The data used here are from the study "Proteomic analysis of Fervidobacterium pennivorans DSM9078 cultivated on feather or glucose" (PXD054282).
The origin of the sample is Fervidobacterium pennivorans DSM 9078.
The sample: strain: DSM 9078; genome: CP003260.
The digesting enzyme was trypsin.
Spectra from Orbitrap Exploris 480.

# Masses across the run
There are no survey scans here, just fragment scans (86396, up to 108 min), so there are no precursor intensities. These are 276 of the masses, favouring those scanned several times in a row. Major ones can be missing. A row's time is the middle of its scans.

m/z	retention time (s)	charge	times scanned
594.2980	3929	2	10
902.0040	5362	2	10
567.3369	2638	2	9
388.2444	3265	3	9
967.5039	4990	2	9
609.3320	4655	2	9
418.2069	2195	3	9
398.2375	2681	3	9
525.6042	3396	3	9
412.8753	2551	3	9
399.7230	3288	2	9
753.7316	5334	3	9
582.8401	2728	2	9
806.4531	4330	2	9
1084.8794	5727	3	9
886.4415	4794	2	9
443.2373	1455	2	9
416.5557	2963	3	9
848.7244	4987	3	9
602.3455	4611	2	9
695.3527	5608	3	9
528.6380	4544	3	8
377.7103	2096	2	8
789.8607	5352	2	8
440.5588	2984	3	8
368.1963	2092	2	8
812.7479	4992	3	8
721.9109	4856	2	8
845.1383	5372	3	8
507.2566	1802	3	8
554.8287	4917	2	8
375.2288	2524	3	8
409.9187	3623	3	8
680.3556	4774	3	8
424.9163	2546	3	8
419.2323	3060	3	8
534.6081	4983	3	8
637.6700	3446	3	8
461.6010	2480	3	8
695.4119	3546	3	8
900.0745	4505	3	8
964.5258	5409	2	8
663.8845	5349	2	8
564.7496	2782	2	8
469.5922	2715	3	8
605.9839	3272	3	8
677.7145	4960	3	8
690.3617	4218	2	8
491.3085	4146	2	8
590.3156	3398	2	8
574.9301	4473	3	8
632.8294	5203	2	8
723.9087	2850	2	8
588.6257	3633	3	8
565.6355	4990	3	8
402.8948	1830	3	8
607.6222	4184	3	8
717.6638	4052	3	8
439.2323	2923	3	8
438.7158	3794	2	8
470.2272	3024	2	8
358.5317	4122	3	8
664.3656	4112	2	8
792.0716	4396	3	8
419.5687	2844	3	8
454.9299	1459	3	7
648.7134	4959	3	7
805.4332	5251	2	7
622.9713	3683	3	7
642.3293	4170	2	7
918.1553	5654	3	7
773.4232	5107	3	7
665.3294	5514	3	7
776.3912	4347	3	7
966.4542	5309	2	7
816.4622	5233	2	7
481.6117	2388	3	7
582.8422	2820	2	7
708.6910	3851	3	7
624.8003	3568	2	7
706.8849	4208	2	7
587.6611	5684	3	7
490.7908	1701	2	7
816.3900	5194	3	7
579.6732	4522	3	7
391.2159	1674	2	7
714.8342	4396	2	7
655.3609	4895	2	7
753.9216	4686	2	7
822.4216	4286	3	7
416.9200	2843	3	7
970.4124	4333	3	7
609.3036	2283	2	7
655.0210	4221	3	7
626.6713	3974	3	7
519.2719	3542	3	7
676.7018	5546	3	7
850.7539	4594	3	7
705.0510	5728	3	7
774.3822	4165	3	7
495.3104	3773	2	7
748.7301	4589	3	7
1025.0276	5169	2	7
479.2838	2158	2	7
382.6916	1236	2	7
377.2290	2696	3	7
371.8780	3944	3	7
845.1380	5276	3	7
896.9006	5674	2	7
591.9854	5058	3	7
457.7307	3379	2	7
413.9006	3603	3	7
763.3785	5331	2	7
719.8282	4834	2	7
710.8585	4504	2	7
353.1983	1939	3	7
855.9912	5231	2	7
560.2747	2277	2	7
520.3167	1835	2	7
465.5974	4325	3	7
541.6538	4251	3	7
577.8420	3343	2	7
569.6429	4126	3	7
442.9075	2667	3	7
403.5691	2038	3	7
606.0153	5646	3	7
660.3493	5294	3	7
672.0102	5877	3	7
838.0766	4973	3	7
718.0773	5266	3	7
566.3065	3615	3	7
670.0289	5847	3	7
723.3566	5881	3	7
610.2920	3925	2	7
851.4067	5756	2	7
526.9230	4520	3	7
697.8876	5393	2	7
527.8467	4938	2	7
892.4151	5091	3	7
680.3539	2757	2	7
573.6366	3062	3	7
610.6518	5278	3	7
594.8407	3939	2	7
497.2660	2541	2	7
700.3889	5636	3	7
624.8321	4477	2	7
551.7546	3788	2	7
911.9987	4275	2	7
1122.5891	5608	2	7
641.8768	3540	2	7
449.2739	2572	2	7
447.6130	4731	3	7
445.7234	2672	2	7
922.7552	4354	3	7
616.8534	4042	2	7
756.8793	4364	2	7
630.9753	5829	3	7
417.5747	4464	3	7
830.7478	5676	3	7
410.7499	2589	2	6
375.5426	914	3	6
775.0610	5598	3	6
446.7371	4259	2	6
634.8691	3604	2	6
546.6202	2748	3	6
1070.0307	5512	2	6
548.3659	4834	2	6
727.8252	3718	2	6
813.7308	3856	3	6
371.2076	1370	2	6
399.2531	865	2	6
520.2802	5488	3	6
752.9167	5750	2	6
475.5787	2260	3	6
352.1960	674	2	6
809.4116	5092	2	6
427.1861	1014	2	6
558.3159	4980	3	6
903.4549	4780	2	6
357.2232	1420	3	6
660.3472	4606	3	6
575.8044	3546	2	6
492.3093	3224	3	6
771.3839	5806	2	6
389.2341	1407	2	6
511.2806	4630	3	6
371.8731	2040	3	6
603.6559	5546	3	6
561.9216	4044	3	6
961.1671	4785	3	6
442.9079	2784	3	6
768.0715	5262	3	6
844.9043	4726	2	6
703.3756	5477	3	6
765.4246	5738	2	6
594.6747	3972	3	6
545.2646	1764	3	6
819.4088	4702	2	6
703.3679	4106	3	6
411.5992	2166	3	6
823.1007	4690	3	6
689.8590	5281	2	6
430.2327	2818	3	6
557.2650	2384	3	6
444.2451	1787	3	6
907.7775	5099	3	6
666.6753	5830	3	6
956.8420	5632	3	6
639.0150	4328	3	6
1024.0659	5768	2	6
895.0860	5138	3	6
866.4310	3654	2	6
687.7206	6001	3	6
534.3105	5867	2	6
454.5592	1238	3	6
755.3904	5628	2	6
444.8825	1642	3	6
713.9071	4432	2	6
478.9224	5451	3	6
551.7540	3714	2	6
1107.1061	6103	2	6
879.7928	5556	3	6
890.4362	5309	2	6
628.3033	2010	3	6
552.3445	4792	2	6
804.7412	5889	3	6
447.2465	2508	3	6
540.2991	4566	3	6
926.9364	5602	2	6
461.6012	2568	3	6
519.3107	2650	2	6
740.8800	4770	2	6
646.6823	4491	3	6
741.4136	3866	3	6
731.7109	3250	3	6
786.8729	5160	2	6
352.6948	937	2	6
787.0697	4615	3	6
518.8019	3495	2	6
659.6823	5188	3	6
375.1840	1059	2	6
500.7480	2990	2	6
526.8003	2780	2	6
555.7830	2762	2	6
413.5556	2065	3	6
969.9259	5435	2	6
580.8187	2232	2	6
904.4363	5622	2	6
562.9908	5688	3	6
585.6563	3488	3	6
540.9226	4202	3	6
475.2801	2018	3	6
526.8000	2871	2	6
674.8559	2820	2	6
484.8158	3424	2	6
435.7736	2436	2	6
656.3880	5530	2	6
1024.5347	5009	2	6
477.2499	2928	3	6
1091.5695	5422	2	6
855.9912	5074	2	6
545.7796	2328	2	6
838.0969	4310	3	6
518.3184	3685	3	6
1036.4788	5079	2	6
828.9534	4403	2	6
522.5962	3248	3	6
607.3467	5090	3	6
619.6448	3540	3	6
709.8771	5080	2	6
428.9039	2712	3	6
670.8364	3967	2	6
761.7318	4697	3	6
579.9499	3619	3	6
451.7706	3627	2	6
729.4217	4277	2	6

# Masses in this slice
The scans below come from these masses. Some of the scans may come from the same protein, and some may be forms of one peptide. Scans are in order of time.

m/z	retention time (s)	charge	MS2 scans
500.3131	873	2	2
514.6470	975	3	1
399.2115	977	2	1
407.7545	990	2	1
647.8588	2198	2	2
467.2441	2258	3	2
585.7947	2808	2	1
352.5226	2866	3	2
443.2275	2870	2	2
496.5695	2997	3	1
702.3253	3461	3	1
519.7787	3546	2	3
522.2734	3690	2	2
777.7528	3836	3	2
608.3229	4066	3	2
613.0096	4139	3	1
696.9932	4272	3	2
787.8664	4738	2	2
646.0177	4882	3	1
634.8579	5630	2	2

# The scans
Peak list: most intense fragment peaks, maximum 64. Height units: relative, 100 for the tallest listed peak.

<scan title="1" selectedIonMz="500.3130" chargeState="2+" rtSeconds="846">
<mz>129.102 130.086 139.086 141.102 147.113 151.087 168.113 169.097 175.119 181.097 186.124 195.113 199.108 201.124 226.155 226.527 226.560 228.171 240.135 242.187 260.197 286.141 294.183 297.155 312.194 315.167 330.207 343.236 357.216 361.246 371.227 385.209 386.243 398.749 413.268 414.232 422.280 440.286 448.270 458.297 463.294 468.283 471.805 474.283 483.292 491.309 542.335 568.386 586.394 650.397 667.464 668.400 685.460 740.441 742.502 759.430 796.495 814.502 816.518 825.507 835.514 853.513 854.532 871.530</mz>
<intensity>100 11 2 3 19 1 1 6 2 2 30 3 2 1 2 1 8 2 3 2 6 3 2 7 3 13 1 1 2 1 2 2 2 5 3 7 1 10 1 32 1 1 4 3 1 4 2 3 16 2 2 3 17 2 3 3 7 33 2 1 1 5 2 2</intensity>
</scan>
ID: GKEVKPTLK
Assignment confidence: high, 99%
Identified fragments: y1-H2O = 129.102, y1-NH3 = 130.086, y1 = 147.113, b2-H2O = 168.113, b2-NH3 = 169.097, b2 = 186.124, b4-NH3(2+) = 199.108, int(KP) = 226.155, int(VK) = 228.171, y2-H2O = 242.187, y2 = 260.197, int(PTL-H2O) = 294.183, b3-H2O = 297.155, int(PTL) = 312.194, b3 = 315.167, y6(2+) = 343.236, int(KEV) = 357.216, y3 = 361.246, a4 = 386.243, y7-H2O(2+) = 398.749, b4 = 414.232, y4-H2O = 440.286, y4 = 458.297, y8-NH3(2+) = 463.294, y8(2+) = 471.805, precursor-H2O(2+) = 491.309, b5 = 542.335, y5-H2O = 568.386, y5 = 586.394, y6 = 685.460, b7 = 740.441, y7-H2O = 796.495, y7 = 814.502, b8-H2O = 835.514, b8 = 853.513

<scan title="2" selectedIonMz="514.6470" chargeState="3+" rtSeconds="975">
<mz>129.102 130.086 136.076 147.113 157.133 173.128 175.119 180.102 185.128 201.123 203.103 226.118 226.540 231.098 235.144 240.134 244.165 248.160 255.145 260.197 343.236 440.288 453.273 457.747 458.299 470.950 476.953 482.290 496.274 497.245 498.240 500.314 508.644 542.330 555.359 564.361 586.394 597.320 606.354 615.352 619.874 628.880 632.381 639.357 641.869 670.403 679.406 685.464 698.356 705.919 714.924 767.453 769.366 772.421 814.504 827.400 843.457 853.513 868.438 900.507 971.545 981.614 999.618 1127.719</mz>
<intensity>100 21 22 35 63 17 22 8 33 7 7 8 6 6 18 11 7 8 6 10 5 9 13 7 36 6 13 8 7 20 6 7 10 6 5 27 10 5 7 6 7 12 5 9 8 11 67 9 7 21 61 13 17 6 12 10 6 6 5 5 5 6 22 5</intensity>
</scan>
Relative to scan 1, the neutral mass is about 542.31 Da heavier. The peaks in common include that scan's y1, y2, y4, y5, y6, y6(2+) and y7.
ID: LATEKGKEVKPTLK
Assignment confidence: high, 99%
Identified fragments: y1-H2O = 129.102, y1-NH3 = 130.086, y1 = 147.113, a2 = 157.133, b2 = 185.128, int(TE-CO) = 203.103, int(TE) = 231.098, y2 = 260.197, y6(2+) = 343.236, y4-H2O = 440.288, y12(3+) = 453.273, y4 = 458.299, y13(3+) = 476.953, y9(2+) = 500.314, precursor-H2O(3+) = 508.644, y10-H2O(2+) = 555.359, y10(2+) = 564.361, y5 = 586.394, y11-H2O(2+) = 619.874, y11(2+) = 628.880, b12(2+) = 641.869, y12-H2O(2+) = 670.403, y12(2+) = 679.406, y6 = 685.464, y13-H2O(2+) = 705.919, y13(2+) = 714.924, y7 = 814.504, y9-H2O = 981.614, y9 = 999.618, y10 = 1127.719

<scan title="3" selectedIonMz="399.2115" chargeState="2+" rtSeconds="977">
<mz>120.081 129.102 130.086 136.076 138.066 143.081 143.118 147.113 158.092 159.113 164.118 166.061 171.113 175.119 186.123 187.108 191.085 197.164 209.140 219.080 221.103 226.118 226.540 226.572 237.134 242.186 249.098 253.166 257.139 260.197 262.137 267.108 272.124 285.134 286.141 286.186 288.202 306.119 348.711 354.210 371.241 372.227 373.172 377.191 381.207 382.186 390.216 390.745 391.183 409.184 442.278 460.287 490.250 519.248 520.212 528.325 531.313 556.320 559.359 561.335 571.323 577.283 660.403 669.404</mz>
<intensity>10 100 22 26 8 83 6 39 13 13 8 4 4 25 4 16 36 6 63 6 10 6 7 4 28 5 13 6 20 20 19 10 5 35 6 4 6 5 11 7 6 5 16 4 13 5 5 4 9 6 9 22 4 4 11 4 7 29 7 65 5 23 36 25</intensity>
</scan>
ID: EHGVDLK
Assignment confidence: fairly high, 85%
Other possibilities: another sequence or form [very low, 15%]
Identified fragments: y1-H2O = 129.102, y1-NH3 = 130.086, y1 = 147.113, y2-H2O = 242.186, b2-H2O = 249.098, y2 = 260.197, b2 = 267.108, b3-H2O = 306.119, b5-H2O = 520.212, y5 = 531.313

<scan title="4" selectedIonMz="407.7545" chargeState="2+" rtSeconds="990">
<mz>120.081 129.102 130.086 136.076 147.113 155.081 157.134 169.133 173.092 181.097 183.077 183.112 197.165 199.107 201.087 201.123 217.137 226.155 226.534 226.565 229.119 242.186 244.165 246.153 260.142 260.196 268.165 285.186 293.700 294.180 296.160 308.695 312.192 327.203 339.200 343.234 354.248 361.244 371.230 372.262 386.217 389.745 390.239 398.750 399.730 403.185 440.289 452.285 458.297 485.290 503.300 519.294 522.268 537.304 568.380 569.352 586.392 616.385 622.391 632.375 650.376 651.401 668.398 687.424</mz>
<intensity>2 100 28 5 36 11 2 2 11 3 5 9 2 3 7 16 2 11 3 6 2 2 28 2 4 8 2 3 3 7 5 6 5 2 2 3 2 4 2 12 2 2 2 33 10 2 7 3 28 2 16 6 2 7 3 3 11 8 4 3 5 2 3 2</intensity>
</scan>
Against scan 1, the neutral mass is about 185.12 Da lighter. Recurring here: that scan's y1, y2, y3, y4, y5 and y6(2+). Shifted by that mass: scan 1's b4 to 229.119 (b2 here), b8 to 668.398 (b6 here).
ID: EVKPTLK
Assignment confidence: fairly high, 95%
Identified fragments: y1-H2O = 129.102, y1-NH3 = 130.086, y1 = 147.113, a2 = 201.123, b2 = 229.119, y2-H2O = 242.186, y2 = 260.196, y5-NH3(2+) = 285.186, y5(2+) = 293.700, int(PTL-H2O) = 294.180, int(PTL) = 312.192, int(KPT) = 327.203, b3-H2O = 339.200, y6(2+) = 343.234, y3 = 361.244, precursor-H2O(2+) = 398.750, y4-H2O = 440.289, y4 = 458.297, b5-H2O = 537.304, y5-H2O = 568.380, y5 = 586.392, b6 = 668.398
Looks chimeric with: EALMKPK (2+), giving b2 = 201.087, y2 = 244.165, y3 = 372.262, y4 = 503.300, y5 = 616.385, y6 = 687.424

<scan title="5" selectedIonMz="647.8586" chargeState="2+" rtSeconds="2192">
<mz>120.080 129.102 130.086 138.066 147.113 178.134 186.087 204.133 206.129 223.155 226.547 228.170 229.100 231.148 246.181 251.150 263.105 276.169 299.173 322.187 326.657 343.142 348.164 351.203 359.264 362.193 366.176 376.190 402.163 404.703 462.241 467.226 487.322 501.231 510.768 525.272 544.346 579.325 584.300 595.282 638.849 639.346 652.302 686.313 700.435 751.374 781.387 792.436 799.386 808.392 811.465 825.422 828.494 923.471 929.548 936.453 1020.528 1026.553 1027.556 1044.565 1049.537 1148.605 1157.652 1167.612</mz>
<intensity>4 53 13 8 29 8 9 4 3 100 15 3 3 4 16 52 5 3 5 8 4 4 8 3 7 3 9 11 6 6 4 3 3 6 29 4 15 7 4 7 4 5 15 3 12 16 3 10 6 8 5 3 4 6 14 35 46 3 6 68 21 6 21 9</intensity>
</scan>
ID: HIDTQGVGQLVK
Assignment confidence: high, 99%
Identified fragments: y1-H2O = 129.102, y1-NH3 = 130.086, y1 = 147.113, int(QG) = 186.087, a2 = 223.155, y2-H2O = 228.170, y2 = 246.181, b2 = 251.150, int(GQL) = 299.173, b6(2+) = 326.657, b3-H2O = 348.164, y3 = 359.264, b3 = 366.176, b7(2+) = 376.190, int(DTQG) = 402.163, b8(2+) = 404.703, b4 = 467.226, y4 = 487.322, b10(2+) = 525.272, y5 = 544.346, y11(2+) = 579.325, b5 = 595.282, precursor-H2O(2+) = 638.849, precursor-NH3(2+) = 639.346, b6 = 652.302, y7 = 700.435, b7 = 751.374, b8 = 808.392, y8-NH3 = 811.465, y8 = 828.494, y9 = 929.548, b9 = 936.453, y10-H2O = 1026.553, y10 = 1044.565, b10 = 1049.537, b11 = 1148.605, y11 = 1157.652

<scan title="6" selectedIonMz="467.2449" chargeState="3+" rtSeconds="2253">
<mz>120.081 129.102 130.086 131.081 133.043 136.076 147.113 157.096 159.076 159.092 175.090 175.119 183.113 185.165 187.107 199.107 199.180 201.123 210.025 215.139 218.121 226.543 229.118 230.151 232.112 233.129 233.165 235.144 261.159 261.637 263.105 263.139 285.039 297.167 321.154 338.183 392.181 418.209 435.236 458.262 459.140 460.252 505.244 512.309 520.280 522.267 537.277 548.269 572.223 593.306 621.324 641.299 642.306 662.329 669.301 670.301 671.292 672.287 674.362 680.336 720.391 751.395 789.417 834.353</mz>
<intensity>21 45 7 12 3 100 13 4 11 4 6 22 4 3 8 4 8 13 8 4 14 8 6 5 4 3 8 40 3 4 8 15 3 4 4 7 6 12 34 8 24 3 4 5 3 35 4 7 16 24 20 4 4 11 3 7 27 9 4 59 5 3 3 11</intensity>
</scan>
ID: TKLDYVSASPYR
Assignment confidence: high, 99%
Identified fragments: int(SA-CO) = 131.081, immonium Y = 136.076, int(SA) = 159.076, y1 = 175.119, int(VS) = 187.107, int(LD-CO) = 201.123, y3(2+) = 218.121, int(LD) = 229.118, b2 = 230.151, int(YV-CO) = 235.144, y4(2+) = 261.637, int(YV) = 263.139, y2-NH3 = 321.154, y2 = 338.183, int(LDY) = 392.181, y3-NH3 = 418.209, y3 = 435.236, b4 = 458.262, y4-NH3 = 505.244, int(KLDY) = 520.280, y4 = 522.267, y5 = 593.306, b5 = 621.324, y6-H2O = 662.329, y6 = 680.336, b6 = 720.391, b7-H2O = 789.417

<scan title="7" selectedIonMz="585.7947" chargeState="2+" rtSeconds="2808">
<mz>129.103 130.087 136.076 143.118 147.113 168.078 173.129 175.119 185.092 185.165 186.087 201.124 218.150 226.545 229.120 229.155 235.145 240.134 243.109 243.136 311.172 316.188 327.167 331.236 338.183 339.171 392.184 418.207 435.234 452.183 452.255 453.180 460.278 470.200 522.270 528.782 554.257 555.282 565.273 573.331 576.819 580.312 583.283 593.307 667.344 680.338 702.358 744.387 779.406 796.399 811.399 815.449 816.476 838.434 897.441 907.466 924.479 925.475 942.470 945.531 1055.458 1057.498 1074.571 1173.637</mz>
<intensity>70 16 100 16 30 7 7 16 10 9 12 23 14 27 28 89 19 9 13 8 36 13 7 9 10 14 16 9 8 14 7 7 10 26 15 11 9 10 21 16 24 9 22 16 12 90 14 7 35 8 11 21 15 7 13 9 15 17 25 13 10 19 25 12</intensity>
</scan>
Relative to scan 6, the neutral mass is about 229.14 Da lighter. Shared peaks include that scan's y1, y2, y3, y4, y5 and y6. Moved by the same mass: that scan's b4 to 229.120 (b2 here), b5 to 392.184 (b3 here).
ID: LDYVSASPYR
Assignment confidence: high, 99%
Identified fragments: immonium Y = 136.076, y1 = 175.119, a2 = 201.124, b2 = 229.120, y2 = 338.183, b3 = 392.184, y3-NH3 = 418.207, y3 = 435.234, y4 = 522.270, y5 = 593.307, y6 = 680.338, y7 = 779.406, y8 = 942.470, y9 = 1057.498

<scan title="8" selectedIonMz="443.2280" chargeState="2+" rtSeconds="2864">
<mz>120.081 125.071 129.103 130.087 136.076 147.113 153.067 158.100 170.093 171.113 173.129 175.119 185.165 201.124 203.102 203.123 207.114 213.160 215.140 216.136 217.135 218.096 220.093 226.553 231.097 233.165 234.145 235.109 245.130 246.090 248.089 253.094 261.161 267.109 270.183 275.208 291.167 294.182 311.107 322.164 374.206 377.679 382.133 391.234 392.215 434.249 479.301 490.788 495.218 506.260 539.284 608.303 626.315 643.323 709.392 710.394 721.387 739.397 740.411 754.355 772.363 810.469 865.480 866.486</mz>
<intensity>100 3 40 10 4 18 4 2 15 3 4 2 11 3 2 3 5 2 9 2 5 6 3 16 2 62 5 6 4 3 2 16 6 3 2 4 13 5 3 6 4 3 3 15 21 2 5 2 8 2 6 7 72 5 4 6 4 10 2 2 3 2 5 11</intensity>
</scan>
ID: LEHDPFK
Assignment confidence: high, 99%
Identified fragments: immonium F = 120.081, y1-H2O = 129.103, y1-NH3 = 130.087, y1 = 147.113, a2 = 215.140, y2 = 294.182, y5(2+) = 322.164, y3-NH3 = 374.206, y6-H2O(2+) = 377.679, int(EHD) = 382.133, y3 = 391.234, b4 = 495.218, y4 = 506.260, y5 = 643.323, y6-H2O = 754.355, y6 = 772.363

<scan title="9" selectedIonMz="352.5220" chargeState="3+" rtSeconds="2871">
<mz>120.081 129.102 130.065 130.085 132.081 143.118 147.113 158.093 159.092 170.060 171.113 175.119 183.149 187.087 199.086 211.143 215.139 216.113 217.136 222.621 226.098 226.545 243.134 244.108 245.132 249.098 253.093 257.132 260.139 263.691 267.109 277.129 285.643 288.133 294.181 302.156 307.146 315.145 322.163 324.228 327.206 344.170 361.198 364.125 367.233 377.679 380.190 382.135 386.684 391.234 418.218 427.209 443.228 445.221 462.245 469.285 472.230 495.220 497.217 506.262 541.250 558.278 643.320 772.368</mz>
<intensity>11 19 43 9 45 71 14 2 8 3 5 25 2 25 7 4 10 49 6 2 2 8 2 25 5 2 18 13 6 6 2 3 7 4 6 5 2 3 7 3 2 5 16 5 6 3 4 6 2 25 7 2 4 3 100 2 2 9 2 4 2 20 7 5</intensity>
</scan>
Against scan 8, the neutral mass is about 170.10 Da heavier. Recurring here: that scan's y1, y2, y3, y4, y5, y5(2+) and y6.
ID: GILEHDPFK
Assignment confidence: high, 99%
Identified fragments: immonium F = 120.081, y1-H2O = 129.102, y1-NH3 = 130.085, a2 = 143.118, y1 = 147.113, b2 = 171.113, y2 = 294.181, y5(2+) = 322.163, int(EHD-H2O) = 364.125, y6-H2O(2+) = 377.679, int(LEH) = 380.190, int(EHD) = 382.135, y6(2+) = 386.684, y3 = 391.234, y7(2+) = 443.228, int(LEHD) = 495.220, int(HDPF) = 497.217, y4 = 506.262, y5 = 643.320, y6 = 772.368

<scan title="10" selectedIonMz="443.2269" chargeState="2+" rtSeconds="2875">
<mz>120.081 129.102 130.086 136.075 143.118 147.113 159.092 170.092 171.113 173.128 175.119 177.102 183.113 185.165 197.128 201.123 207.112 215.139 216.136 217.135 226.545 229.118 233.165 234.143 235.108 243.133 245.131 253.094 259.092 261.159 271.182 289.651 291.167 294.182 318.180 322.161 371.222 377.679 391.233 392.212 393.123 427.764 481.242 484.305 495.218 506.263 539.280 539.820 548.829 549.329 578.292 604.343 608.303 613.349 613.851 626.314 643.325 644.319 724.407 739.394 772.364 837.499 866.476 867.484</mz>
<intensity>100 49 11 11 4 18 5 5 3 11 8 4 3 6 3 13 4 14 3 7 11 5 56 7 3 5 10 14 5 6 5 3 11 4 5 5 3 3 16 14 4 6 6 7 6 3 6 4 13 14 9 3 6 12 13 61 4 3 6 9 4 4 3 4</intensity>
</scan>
The same precursor as scan 8 and at about the same time. Recurring here: that scan's b4, y1, y2, y3, y4, y5, y5(2+) and y6.
ID: LEHDPFK
Assignment confidence: fairly high, 90%
Identified fragments: immonium F = 120.081, y1-H2O = 129.102, y1-NH3 = 130.086, y1 = 147.113, a2 = 215.139, b2 = 243.133, y2 = 294.182, y5(2+) = 322.161, y6-H2O(2+) = 377.679, y3 = 391.233, b4 = 495.218, y4 = 506.263, y5 = 643.325, y6 = 772.364

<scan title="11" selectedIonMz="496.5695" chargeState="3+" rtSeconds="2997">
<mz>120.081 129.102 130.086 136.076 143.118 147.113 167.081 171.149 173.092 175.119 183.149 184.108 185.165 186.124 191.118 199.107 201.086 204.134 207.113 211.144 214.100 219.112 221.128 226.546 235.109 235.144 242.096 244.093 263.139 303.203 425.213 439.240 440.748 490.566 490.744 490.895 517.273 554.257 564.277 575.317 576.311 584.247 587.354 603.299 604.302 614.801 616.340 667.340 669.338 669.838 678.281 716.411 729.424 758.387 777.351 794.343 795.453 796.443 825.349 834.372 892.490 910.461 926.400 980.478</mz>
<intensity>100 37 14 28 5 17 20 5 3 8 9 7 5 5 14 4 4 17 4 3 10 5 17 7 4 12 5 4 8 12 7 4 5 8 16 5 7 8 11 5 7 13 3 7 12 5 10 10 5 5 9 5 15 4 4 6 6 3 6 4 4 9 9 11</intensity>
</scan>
ID: QMTFGFSRDDVGK
Assignment confidence: high, 99%
Identified fragments: immonium F = 120.081, y1-H2O = 129.102, y1-NH3 = 130.086, y1 = 147.113, y2-H2O = 186.124, y2 = 204.134, b2-H2O = 242.096, y3 = 303.203, precursor-H2O(3+) = 490.566, y9(2+) = 490.744, precursor-NH3(3+) = 490.895, y10(2+) = 564.277, b10-H2O(2+) = 584.247, y11(2+) = 614.801, y9 = 980.478

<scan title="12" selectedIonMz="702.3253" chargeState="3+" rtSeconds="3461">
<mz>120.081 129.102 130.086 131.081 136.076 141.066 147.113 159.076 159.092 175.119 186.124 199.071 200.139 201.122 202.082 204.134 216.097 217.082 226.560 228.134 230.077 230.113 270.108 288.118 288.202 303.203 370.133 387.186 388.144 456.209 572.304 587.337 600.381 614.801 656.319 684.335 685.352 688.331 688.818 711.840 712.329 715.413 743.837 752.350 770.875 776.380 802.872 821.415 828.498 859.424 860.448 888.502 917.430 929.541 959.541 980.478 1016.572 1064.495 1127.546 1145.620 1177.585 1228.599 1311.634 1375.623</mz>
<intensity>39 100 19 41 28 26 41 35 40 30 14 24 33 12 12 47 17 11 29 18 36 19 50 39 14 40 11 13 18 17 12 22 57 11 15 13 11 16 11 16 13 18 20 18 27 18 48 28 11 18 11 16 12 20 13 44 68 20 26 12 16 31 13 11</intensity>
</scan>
Compared with scan 11, this peptide measures about 617.27 Da heavier. Shared peaks include that scan's y1, y2, y3, y9 and y11(2+).
ID: GTNDLTQM(ox)TFGFSRDDVGK
Assignment confidence: high, 99%
Identified fragments: immonium F = 120.081, y1-H2O = 129.102, y1-NH3 = 130.086, a2 = 131.081, b2-H2O = 141.066, y1 = 147.113, b2 = 159.076, y2-H2O = 186.124, y2 = 204.134, y3 = 303.203, b4-H2O = 370.133, b4 = 388.144, y11(2+) = 614.801, b7-H2O = 712.329, y13-NH3(2+) = 743.837, y13(2+) = 752.350, y14-CH4SO(2+) = 770.875, y7 = 776.380, y14(2+) = 802.872, y15(2+) = 859.424, y9 = 980.478, y10 = 1127.546, y11 = 1228.599, y12-CH4SO = 1311.634, y12 = 1375.623

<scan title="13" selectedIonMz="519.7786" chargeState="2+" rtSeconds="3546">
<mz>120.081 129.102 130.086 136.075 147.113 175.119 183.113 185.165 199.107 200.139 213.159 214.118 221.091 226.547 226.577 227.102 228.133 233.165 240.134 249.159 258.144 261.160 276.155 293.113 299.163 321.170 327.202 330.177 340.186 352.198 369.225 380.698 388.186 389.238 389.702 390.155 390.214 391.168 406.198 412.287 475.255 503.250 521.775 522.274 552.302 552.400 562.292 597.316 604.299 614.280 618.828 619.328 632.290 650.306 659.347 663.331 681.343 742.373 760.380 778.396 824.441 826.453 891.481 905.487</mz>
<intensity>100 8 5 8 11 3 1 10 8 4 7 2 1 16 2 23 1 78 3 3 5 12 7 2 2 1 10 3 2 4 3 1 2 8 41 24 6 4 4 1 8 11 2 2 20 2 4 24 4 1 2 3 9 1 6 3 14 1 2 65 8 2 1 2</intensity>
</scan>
ID: FLPEYLEK
Assignment confidence: high, 99%
Identified fragments: immonium F = 120.081, y1-H2O = 129.102, y1-NH3 = 130.086, immonium Y = 136.075, y1 = 147.113, int(PE-CO) = 199.107, int(PE) = 227.102, a2 = 233.165, y2-H2O = 258.144, b2 = 261.160, y2 = 276.155, int(EY) = 293.113, int(LPE) = 340.186, y6-H2O(2+) = 380.698, int(EYL-H2O) = 388.186, y3 = 389.238, y6(2+) = 389.702, int(EYL) = 406.198, int(LPEY) = 503.250, y4 = 552.302, int(PEYLE) = 632.290, y5-H2O = 663.331, y5 = 681.343, y6-H2O = 760.380, y6 = 778.396, y7 = 891.481
Looks chimeric with: IVNIPMPPR (2+), giving y1 = 175.119, b2 = 213.159, b3 = 327.202, y3 = 369.225, y5 = 597.316, y7 = 824.441

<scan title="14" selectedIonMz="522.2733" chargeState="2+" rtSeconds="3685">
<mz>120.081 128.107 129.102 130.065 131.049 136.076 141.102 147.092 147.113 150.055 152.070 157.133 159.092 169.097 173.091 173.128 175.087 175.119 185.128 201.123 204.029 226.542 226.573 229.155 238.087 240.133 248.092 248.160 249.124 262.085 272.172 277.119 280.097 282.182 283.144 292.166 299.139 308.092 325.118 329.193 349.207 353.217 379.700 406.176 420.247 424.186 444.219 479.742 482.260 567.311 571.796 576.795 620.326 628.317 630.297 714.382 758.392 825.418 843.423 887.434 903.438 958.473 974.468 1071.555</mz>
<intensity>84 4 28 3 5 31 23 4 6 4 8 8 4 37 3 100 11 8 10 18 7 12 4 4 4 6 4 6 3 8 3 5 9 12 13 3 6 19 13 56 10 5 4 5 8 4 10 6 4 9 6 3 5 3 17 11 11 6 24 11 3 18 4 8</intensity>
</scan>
ID: SIEFFATTK
Assignment confidence: high, 99%
Identified fragments: immonium F = 120.081, y1-H2O = 129.102, y1 = 147.113, a2 = 173.128, b2 = 201.123, y2 = 248.160, y3 = 349.207, int(EFF-H2O) = 406.176, y4 = 420.247, int(EFF) = 424.186, y5 = 567.311, y6 = 714.382, y7-H2O = 825.418, y7 = 843.423

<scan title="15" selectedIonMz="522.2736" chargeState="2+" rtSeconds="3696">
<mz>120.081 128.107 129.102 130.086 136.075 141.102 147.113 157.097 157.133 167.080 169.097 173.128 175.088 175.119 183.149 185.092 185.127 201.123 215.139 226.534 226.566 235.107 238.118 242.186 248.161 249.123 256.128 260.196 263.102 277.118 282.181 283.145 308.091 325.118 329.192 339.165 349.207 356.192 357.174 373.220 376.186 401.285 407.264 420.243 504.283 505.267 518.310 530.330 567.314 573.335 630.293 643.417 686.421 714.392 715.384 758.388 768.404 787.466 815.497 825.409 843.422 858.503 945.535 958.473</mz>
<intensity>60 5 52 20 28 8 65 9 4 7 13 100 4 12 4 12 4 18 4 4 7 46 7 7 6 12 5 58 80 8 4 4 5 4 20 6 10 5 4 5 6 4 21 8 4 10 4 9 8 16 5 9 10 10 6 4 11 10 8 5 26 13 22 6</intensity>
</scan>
Same precursor as scan 14 and at about the same time. Shared peaks include scan 14's b2, y1, y2, y3, y4, y5 and y7.
ID: SIEFFATTK
Assignment confidence: high, 99%
Identified fragments: immonium F = 120.081, y1-H2O = 129.102, y1-NH3 = 130.086, y1 = 147.113, a2 = 173.128, b2 = 201.123, y2 = 248.161, y3 = 349.207, y4 = 420.243, y5 = 567.314, y7-H2O = 825.409, y7 = 843.422

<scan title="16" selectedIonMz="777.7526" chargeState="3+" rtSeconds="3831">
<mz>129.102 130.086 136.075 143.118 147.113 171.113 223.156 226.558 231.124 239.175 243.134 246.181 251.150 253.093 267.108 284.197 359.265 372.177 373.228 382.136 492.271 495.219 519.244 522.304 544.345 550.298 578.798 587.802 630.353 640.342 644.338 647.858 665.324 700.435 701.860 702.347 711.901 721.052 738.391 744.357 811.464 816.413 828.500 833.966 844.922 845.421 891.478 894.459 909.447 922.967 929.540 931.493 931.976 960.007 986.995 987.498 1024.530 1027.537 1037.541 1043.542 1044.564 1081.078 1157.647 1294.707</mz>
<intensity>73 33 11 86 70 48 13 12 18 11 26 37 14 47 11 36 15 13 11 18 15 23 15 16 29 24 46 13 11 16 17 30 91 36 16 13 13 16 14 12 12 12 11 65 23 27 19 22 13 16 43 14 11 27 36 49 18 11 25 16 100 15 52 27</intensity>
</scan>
Against scan 5, this peptide measures about 1036.53 Da heavier. The peaks in common include that scan's y2, y3, y5, y7, y8, y9, y10 and y11. Shifted by that mass, divided by the ion's charge: that scan's b6(2+) to 844.922 (b15(2+) here), b7(2+) to 894.459 (b16(2+) here), b8(2+) to 922.967 (b17(2+) here), b10(2+) to 1043.542 (b19(2+) here).
ID: GILEHDPFKHIDTQGVGQLVK
Assignment confidence: high, 99%
Identified fragments: y1-H2O = 129.102, y1-NH3 = 130.086, a2 = 143.118, y1 = 147.113, b2 = 171.113, int(HI-CO) = 223.156, int(LE) = 243.134, y2 = 246.181, int(HI) = 251.150, int(HD) = 253.093, int(EH) = 267.108, b3 = 284.197, y3 = 359.265, int(EHD) = 382.136, int(LEHD) = 495.219, a5 = 522.304, y5 = 544.345, b5 = 550.298, b10-H2O(2+) = 578.798, b10(2+) = 587.802, b11(2+) = 644.338, y12(2+) = 647.858, b6 = 665.324, y7 = 700.435, b12(2+) = 701.860, y13(2+) = 711.901, y19(3+) = 721.052, int(PFKHID) = 738.391, y8-NH3 = 811.464, b14(2+) = 816.413, y8 = 828.500, y15(2+) = 833.966, b15(2+) = 844.922, b15(2+)+i = 845.421, y16(2+) = 891.478, b16(2+) = 894.459, b8 = 909.447, b17(2+) = 922.967, y9 = 929.540, y17(2+) = 960.007, b18(2+) = 986.995, b18(2+)+i = 987.498, y18(2+) = 1024.530, y10-NH3 = 1027.537, b9 = 1037.541, b19(2+) = 1043.542, y10 = 1044.564, y19(2+) = 1081.078, y11 = 1157.647, y12 = 1294.707

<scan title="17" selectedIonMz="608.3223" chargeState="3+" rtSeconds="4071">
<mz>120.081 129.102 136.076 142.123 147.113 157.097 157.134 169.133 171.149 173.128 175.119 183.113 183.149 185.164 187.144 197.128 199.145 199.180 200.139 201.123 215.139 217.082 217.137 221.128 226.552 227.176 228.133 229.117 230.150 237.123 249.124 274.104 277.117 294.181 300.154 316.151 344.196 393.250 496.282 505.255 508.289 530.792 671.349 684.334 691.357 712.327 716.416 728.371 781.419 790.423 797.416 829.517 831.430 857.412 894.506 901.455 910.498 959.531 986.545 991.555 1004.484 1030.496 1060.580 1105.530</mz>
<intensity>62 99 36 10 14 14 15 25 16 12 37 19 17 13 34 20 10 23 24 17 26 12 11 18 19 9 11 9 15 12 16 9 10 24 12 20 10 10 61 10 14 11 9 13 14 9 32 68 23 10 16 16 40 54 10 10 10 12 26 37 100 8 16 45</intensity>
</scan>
ID: QVVVETADALIKEHGVD
Assignment confidence: medium, 65%
Other possibilities: another sequence or form [very low, 35%]
Identified fragments: a2 = 200.139, b2 = 228.133, y6 = 684.334, y7 = 797.416, y8 = 910.498

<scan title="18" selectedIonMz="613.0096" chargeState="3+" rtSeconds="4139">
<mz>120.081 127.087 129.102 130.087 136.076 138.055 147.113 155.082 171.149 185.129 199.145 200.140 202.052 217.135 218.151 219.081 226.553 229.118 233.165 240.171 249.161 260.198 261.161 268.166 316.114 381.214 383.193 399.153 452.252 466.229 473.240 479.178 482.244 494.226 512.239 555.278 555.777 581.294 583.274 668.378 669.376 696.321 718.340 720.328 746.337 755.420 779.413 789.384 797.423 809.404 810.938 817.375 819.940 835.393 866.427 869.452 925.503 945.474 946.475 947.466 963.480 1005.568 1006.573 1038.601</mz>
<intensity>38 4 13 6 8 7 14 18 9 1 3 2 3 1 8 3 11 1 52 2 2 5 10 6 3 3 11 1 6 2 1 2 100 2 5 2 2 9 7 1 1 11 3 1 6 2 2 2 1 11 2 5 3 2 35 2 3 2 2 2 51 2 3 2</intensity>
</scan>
ID: VVETADALIKEHGVDLK
Assignment confidence: fairly high, 90%
Identified fragments: y1-H2O = 129.102, y1-NH3 = 130.087, y1 = 147.113, a2 = 171.149, b2 = 199.145, y2 = 260.198, y6 = 668.378, y12(2+) = 669.376, y14(2+) = 755.420, y7-H2O = 779.413, y7 = 797.423, y15-H2O(2+) = 810.938, y15(2+) = 819.940, y8 = 925.503, y9 = 1038.601

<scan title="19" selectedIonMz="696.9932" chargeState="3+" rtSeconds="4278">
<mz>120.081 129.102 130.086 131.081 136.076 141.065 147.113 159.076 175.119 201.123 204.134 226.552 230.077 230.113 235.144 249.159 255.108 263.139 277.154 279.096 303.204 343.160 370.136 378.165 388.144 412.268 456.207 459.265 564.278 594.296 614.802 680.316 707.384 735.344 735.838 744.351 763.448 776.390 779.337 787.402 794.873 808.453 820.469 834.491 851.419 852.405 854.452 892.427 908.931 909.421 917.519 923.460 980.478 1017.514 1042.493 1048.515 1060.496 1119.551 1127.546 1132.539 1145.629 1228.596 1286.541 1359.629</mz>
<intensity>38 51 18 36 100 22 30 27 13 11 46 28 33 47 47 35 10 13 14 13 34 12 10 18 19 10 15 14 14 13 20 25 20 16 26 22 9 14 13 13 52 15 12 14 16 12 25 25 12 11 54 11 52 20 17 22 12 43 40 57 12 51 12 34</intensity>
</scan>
Relative to scan 12, the neutral mass is about 16.00 Da lighter. Shared peaks include scan 12's y1, y2, y3, y7, y9, y10, y11 and y11(2+). Shifted by that mass, divided by the ion's charge: that scan's y12 to 1359.629, y13(2+) to 744.351, y14(2+) to 794.873, y15(2+) to 851.419.
ID: GTNDLTQMTFGFSRDDVGK
Assignment confidence: high, 99%
Identified fragments: immonium F = 120.081, y1-H2O = 129.102, y1-NH3 = 130.086, a2 = 131.081, b2-H2O = 141.065, y1 = 147.113, b2 = 159.076, y2 = 204.134, int(ND) = 230.077, int(TQ) = 230.113, b3-H2O = 255.108, y3 = 303.204, int(NDL) = 343.160, b4-H2O = 370.136, b4 = 388.144, y10(2+) = 564.278, y11(2+) = 614.802, y12(2+) = 680.316, y13-H2O(2+) = 735.344, y13-NH3(2+) = 735.838, y13(2+) = 744.351, y7 = 776.390, y14(2+) = 794.873, y15(2+) = 851.419, y16(2+) = 908.931, y8 = 923.460, y9 = 980.478, y10 = 1127.546, y11 = 1228.596, y12 = 1359.629

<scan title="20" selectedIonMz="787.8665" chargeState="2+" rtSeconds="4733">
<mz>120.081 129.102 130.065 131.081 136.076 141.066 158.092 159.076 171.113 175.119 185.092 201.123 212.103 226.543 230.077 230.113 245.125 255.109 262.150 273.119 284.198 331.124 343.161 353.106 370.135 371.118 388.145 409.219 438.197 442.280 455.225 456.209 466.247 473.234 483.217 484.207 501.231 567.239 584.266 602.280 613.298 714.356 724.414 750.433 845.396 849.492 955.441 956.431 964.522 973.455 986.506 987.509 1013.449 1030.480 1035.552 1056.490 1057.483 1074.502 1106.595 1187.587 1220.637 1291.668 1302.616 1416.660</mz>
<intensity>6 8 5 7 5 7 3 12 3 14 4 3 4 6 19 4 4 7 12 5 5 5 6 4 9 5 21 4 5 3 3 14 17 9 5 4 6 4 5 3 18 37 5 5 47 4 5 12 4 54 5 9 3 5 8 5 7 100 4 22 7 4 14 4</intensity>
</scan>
Against scan 19, this peptide measures about 514.24 Da lighter. The peaks in common include scan 19's b2 and b4. Moved by the same mass: that scan's y7 to 262.150 (y2 here), y8 to 409.219 (y3 here), y11 to 714.356 (y6 here), y12 to 845.396 (y7 here).
ID: GTNDLTQMTFGFSR
Assignment confidence: high, 99%
Identified fragments: immonium F = 120.081, a2 = 131.081, b2-H2O = 141.066, y1-NH3 = 158.092, b2 = 159.076, y1 = 175.119, int(TQ-H2O) = 212.103, int(ND) = 230.077, int(TQ) = 230.113, a3 = 245.125, b3-H2O = 255.109, y2 = 262.150, b3 = 273.119, int(TND) = 331.124, int(NDL) = 343.161, b4-H2O = 370.135, b4-NH3 = 371.118, b4 = 388.145, y3 = 409.219, a5 = 473.234, b5-H2O = 483.217, b5-NH3 = 484.207, b5 = 501.231, b6-H2O = 584.266, b6 = 602.280, y6 = 714.356, y7 = 845.396, y8-H2O = 955.441, y8-NH3 = 956.431, y8 = 973.455, y9-H2O = 1056.490, y9-NH3 = 1057.483, y9 = 1074.502, y10 = 1187.587, y11 = 1302.616, y12 = 1416.660

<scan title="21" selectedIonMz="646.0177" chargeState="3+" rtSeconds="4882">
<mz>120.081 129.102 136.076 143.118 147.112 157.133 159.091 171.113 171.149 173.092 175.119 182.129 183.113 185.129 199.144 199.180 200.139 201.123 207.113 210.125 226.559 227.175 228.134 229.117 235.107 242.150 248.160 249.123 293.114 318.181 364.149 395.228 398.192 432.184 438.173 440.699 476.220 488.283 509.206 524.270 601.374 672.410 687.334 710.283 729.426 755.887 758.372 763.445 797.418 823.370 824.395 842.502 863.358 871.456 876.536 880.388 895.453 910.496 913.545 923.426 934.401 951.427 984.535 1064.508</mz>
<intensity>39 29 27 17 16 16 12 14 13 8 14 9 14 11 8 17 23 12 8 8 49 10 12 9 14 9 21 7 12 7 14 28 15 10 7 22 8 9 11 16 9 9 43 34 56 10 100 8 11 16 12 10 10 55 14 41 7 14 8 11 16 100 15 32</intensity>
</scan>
ID: QVVVETADALIKEHGVDL
Assignment confidence: low, 60%
Other possibilities: another sequence or form [low, 40%]
Identified fragments: a2 = 200.139, b2-H2O = 210.125, b2 = 228.134, y2-H2O = 229.117, y14(2+) = 755.887, y7 = 797.418, b9-H2O = 895.453, y8 = 910.496

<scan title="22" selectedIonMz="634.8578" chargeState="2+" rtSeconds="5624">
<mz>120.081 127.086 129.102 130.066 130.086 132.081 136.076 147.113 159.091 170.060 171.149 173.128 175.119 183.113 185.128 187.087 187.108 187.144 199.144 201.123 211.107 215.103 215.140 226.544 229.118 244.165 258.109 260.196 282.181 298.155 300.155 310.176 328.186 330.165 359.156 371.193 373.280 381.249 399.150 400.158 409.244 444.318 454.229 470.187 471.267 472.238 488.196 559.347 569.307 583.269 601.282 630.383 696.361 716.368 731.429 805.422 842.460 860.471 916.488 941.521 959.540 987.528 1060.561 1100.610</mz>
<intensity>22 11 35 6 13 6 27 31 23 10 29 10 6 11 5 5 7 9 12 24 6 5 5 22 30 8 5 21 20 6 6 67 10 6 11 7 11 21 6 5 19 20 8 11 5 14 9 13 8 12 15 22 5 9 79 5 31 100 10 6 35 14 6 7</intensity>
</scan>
ID: (pyro)-QVVVETADALIK
Assignment confidence: high, 99%
Identified fragments: y1-H2O = 129.102, y1-NH3 = 130.086, y1 = 147.113, int(VV-CO) = 171.149, a2 = 183.113, int(AL) = 185.128, int(VV) = 199.144, int(VE-CO) = 201.123, b2 = 211.107, int(VE) = 229.118, int(ADA) = 258.109, y2 = 260.196, a3 = 282.181, int(DAL) = 300.155, b3 = 310.176, int(VVE) = 328.186, int(VET) = 330.165, int(TADA) = 359.156, int(ADAL) = 371.193, y3 = 373.280, a4 = 381.249, b4 = 409.244, y4 = 444.318, y9-H2O(2+) = 471.267, y5 = 559.347, y6 = 630.383, y7 = 731.429, y8-H2O = 842.460, y8 = 860.471, y9-H2O = 941.521, y9 = 959.540
Looks chimeric with: WKDVLYLASLFHDIGK (3+), giving y5 = 569.307, y6 = 716.368, b6 = 805.422, y8 = 916.488, y9 = 987.528, y10 = 1100.610

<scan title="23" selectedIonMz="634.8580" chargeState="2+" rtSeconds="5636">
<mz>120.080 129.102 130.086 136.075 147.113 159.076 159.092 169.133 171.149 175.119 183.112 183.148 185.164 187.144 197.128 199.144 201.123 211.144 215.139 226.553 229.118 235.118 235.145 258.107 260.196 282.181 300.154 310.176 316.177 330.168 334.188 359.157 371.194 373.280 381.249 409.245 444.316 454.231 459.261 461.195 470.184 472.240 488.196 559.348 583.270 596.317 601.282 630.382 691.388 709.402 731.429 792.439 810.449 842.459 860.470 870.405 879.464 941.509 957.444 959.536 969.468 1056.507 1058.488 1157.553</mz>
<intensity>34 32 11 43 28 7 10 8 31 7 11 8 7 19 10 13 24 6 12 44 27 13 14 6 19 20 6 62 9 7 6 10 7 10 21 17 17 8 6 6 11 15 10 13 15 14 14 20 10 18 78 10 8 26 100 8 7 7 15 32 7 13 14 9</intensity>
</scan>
The same precursor as scan 22 and at about the same time. Shared peaks include that scan's y2, y3, y4, y5, y6, y7, y8 and y9.
ID: (pyro)-QVVVETADALIK
Assignment confidence: high, 99%
Identified fragments: y1-H2O = 129.102, y1-NH3 = 130.086, y1 = 147.113, int(VV-CO) = 171.149, a2 = 183.112, int(VV) = 199.144, int(VE-CO) = 201.123, int(VE) = 229.118, int(ADA) = 258.107, y2 = 260.196, a3 = 282.181, int(DAL) = 300.154, b3 = 310.176, int(VET) = 330.168, int(TADA) = 359.157, int(ADAL) = 371.194, y3 = 373.280, a4 = 381.249, b4 = 409.245, y4 = 444.316, y5 = 559.348, y6 = 630.382, y7 = 731.429, y8-H2O = 842.459, y8 = 860.470, y9 = 959.536

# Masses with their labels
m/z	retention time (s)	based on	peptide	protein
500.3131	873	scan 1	GKEVKPTLK	Pyruvate, phosphate dikinase (H9UBV4)
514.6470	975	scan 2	LATEKGKEVKPTLK	Pyruvate, phosphate dikinase (H9UBV4)
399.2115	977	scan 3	EHGVDLK	Pyruvate, phosphate dikinase (H9UBV4)
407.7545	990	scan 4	EVKPTLK	Pyruvate, phosphate dikinase (H9UBV4)
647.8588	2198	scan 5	HIDTQGVGQLVK	Pyruvate, phosphate dikinase (H9UBV4)
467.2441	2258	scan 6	TKLDYVSASPYR	Pyruvate, phosphate dikinase (H9UBV4)
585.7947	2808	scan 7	LDYVSASPYR	Pyruvate, phosphate dikinase (H9UBV4)
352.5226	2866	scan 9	GILEHDPFK	Pyruvate, phosphate dikinase (H9UBV4)
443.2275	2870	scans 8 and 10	LEHDPFK	Pyruvate, phosphate dikinase (H9UBV4)
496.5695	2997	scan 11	QMTFGFSRDDVGK	Pyruvate, phosphate dikinase (H9UBV4)
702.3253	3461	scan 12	GTNDLTQM(ox)TFGFSRDDVGK	Pyruvate, phosphate dikinase (H9UBV4)
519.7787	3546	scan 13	FLPEYLEK	Pyruvate, phosphate dikinase (H9UBV4)
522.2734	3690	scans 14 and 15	SIEFFATTK	Pyruvate, phosphate dikinase (H9UBV4)
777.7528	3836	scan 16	GILEHDPFKHIDTQGVGQLVK	Pyruvate, phosphate dikinase (H9UBV4)
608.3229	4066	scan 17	QVVVETADALIKEHGVD (uncertain)	Pyruvate, phosphate dikinase (H9UBV4), if the peptide is right
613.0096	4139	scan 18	VVETADALIKEHGVDLK	Pyruvate, phosphate dikinase (H9UBV4)
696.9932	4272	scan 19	GTNDLTQMTFGFSRDDVGK	Pyruvate, phosphate dikinase (H9UBV4)
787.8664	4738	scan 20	GTNDLTQMTFGFSR	Pyruvate, phosphate dikinase (H9UBV4)
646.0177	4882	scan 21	QVVVETADALIKEHGVDL (uncertain)	Pyruvate, phosphate dikinase (H9UBV4), if the peptide is right
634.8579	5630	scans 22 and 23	(pyro)-QVVVETADALIK	Pyruvate, phosphate dikinase (H9UBV4)

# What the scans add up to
- Scans 1, 2, 3, 4, 5, 6, 7, 8, 9, 10, 11, 12, 13, 14, 15, 16, 18, 19, 20, 22 and 23: 17 peptides of Pyruvate, phosphate dikinase (Ferpe_0884, H9UBV4). These scans cover residues 725-743, 772-833 and 846-864 of its 881 residues. Scans 17 and 21 may belong here too.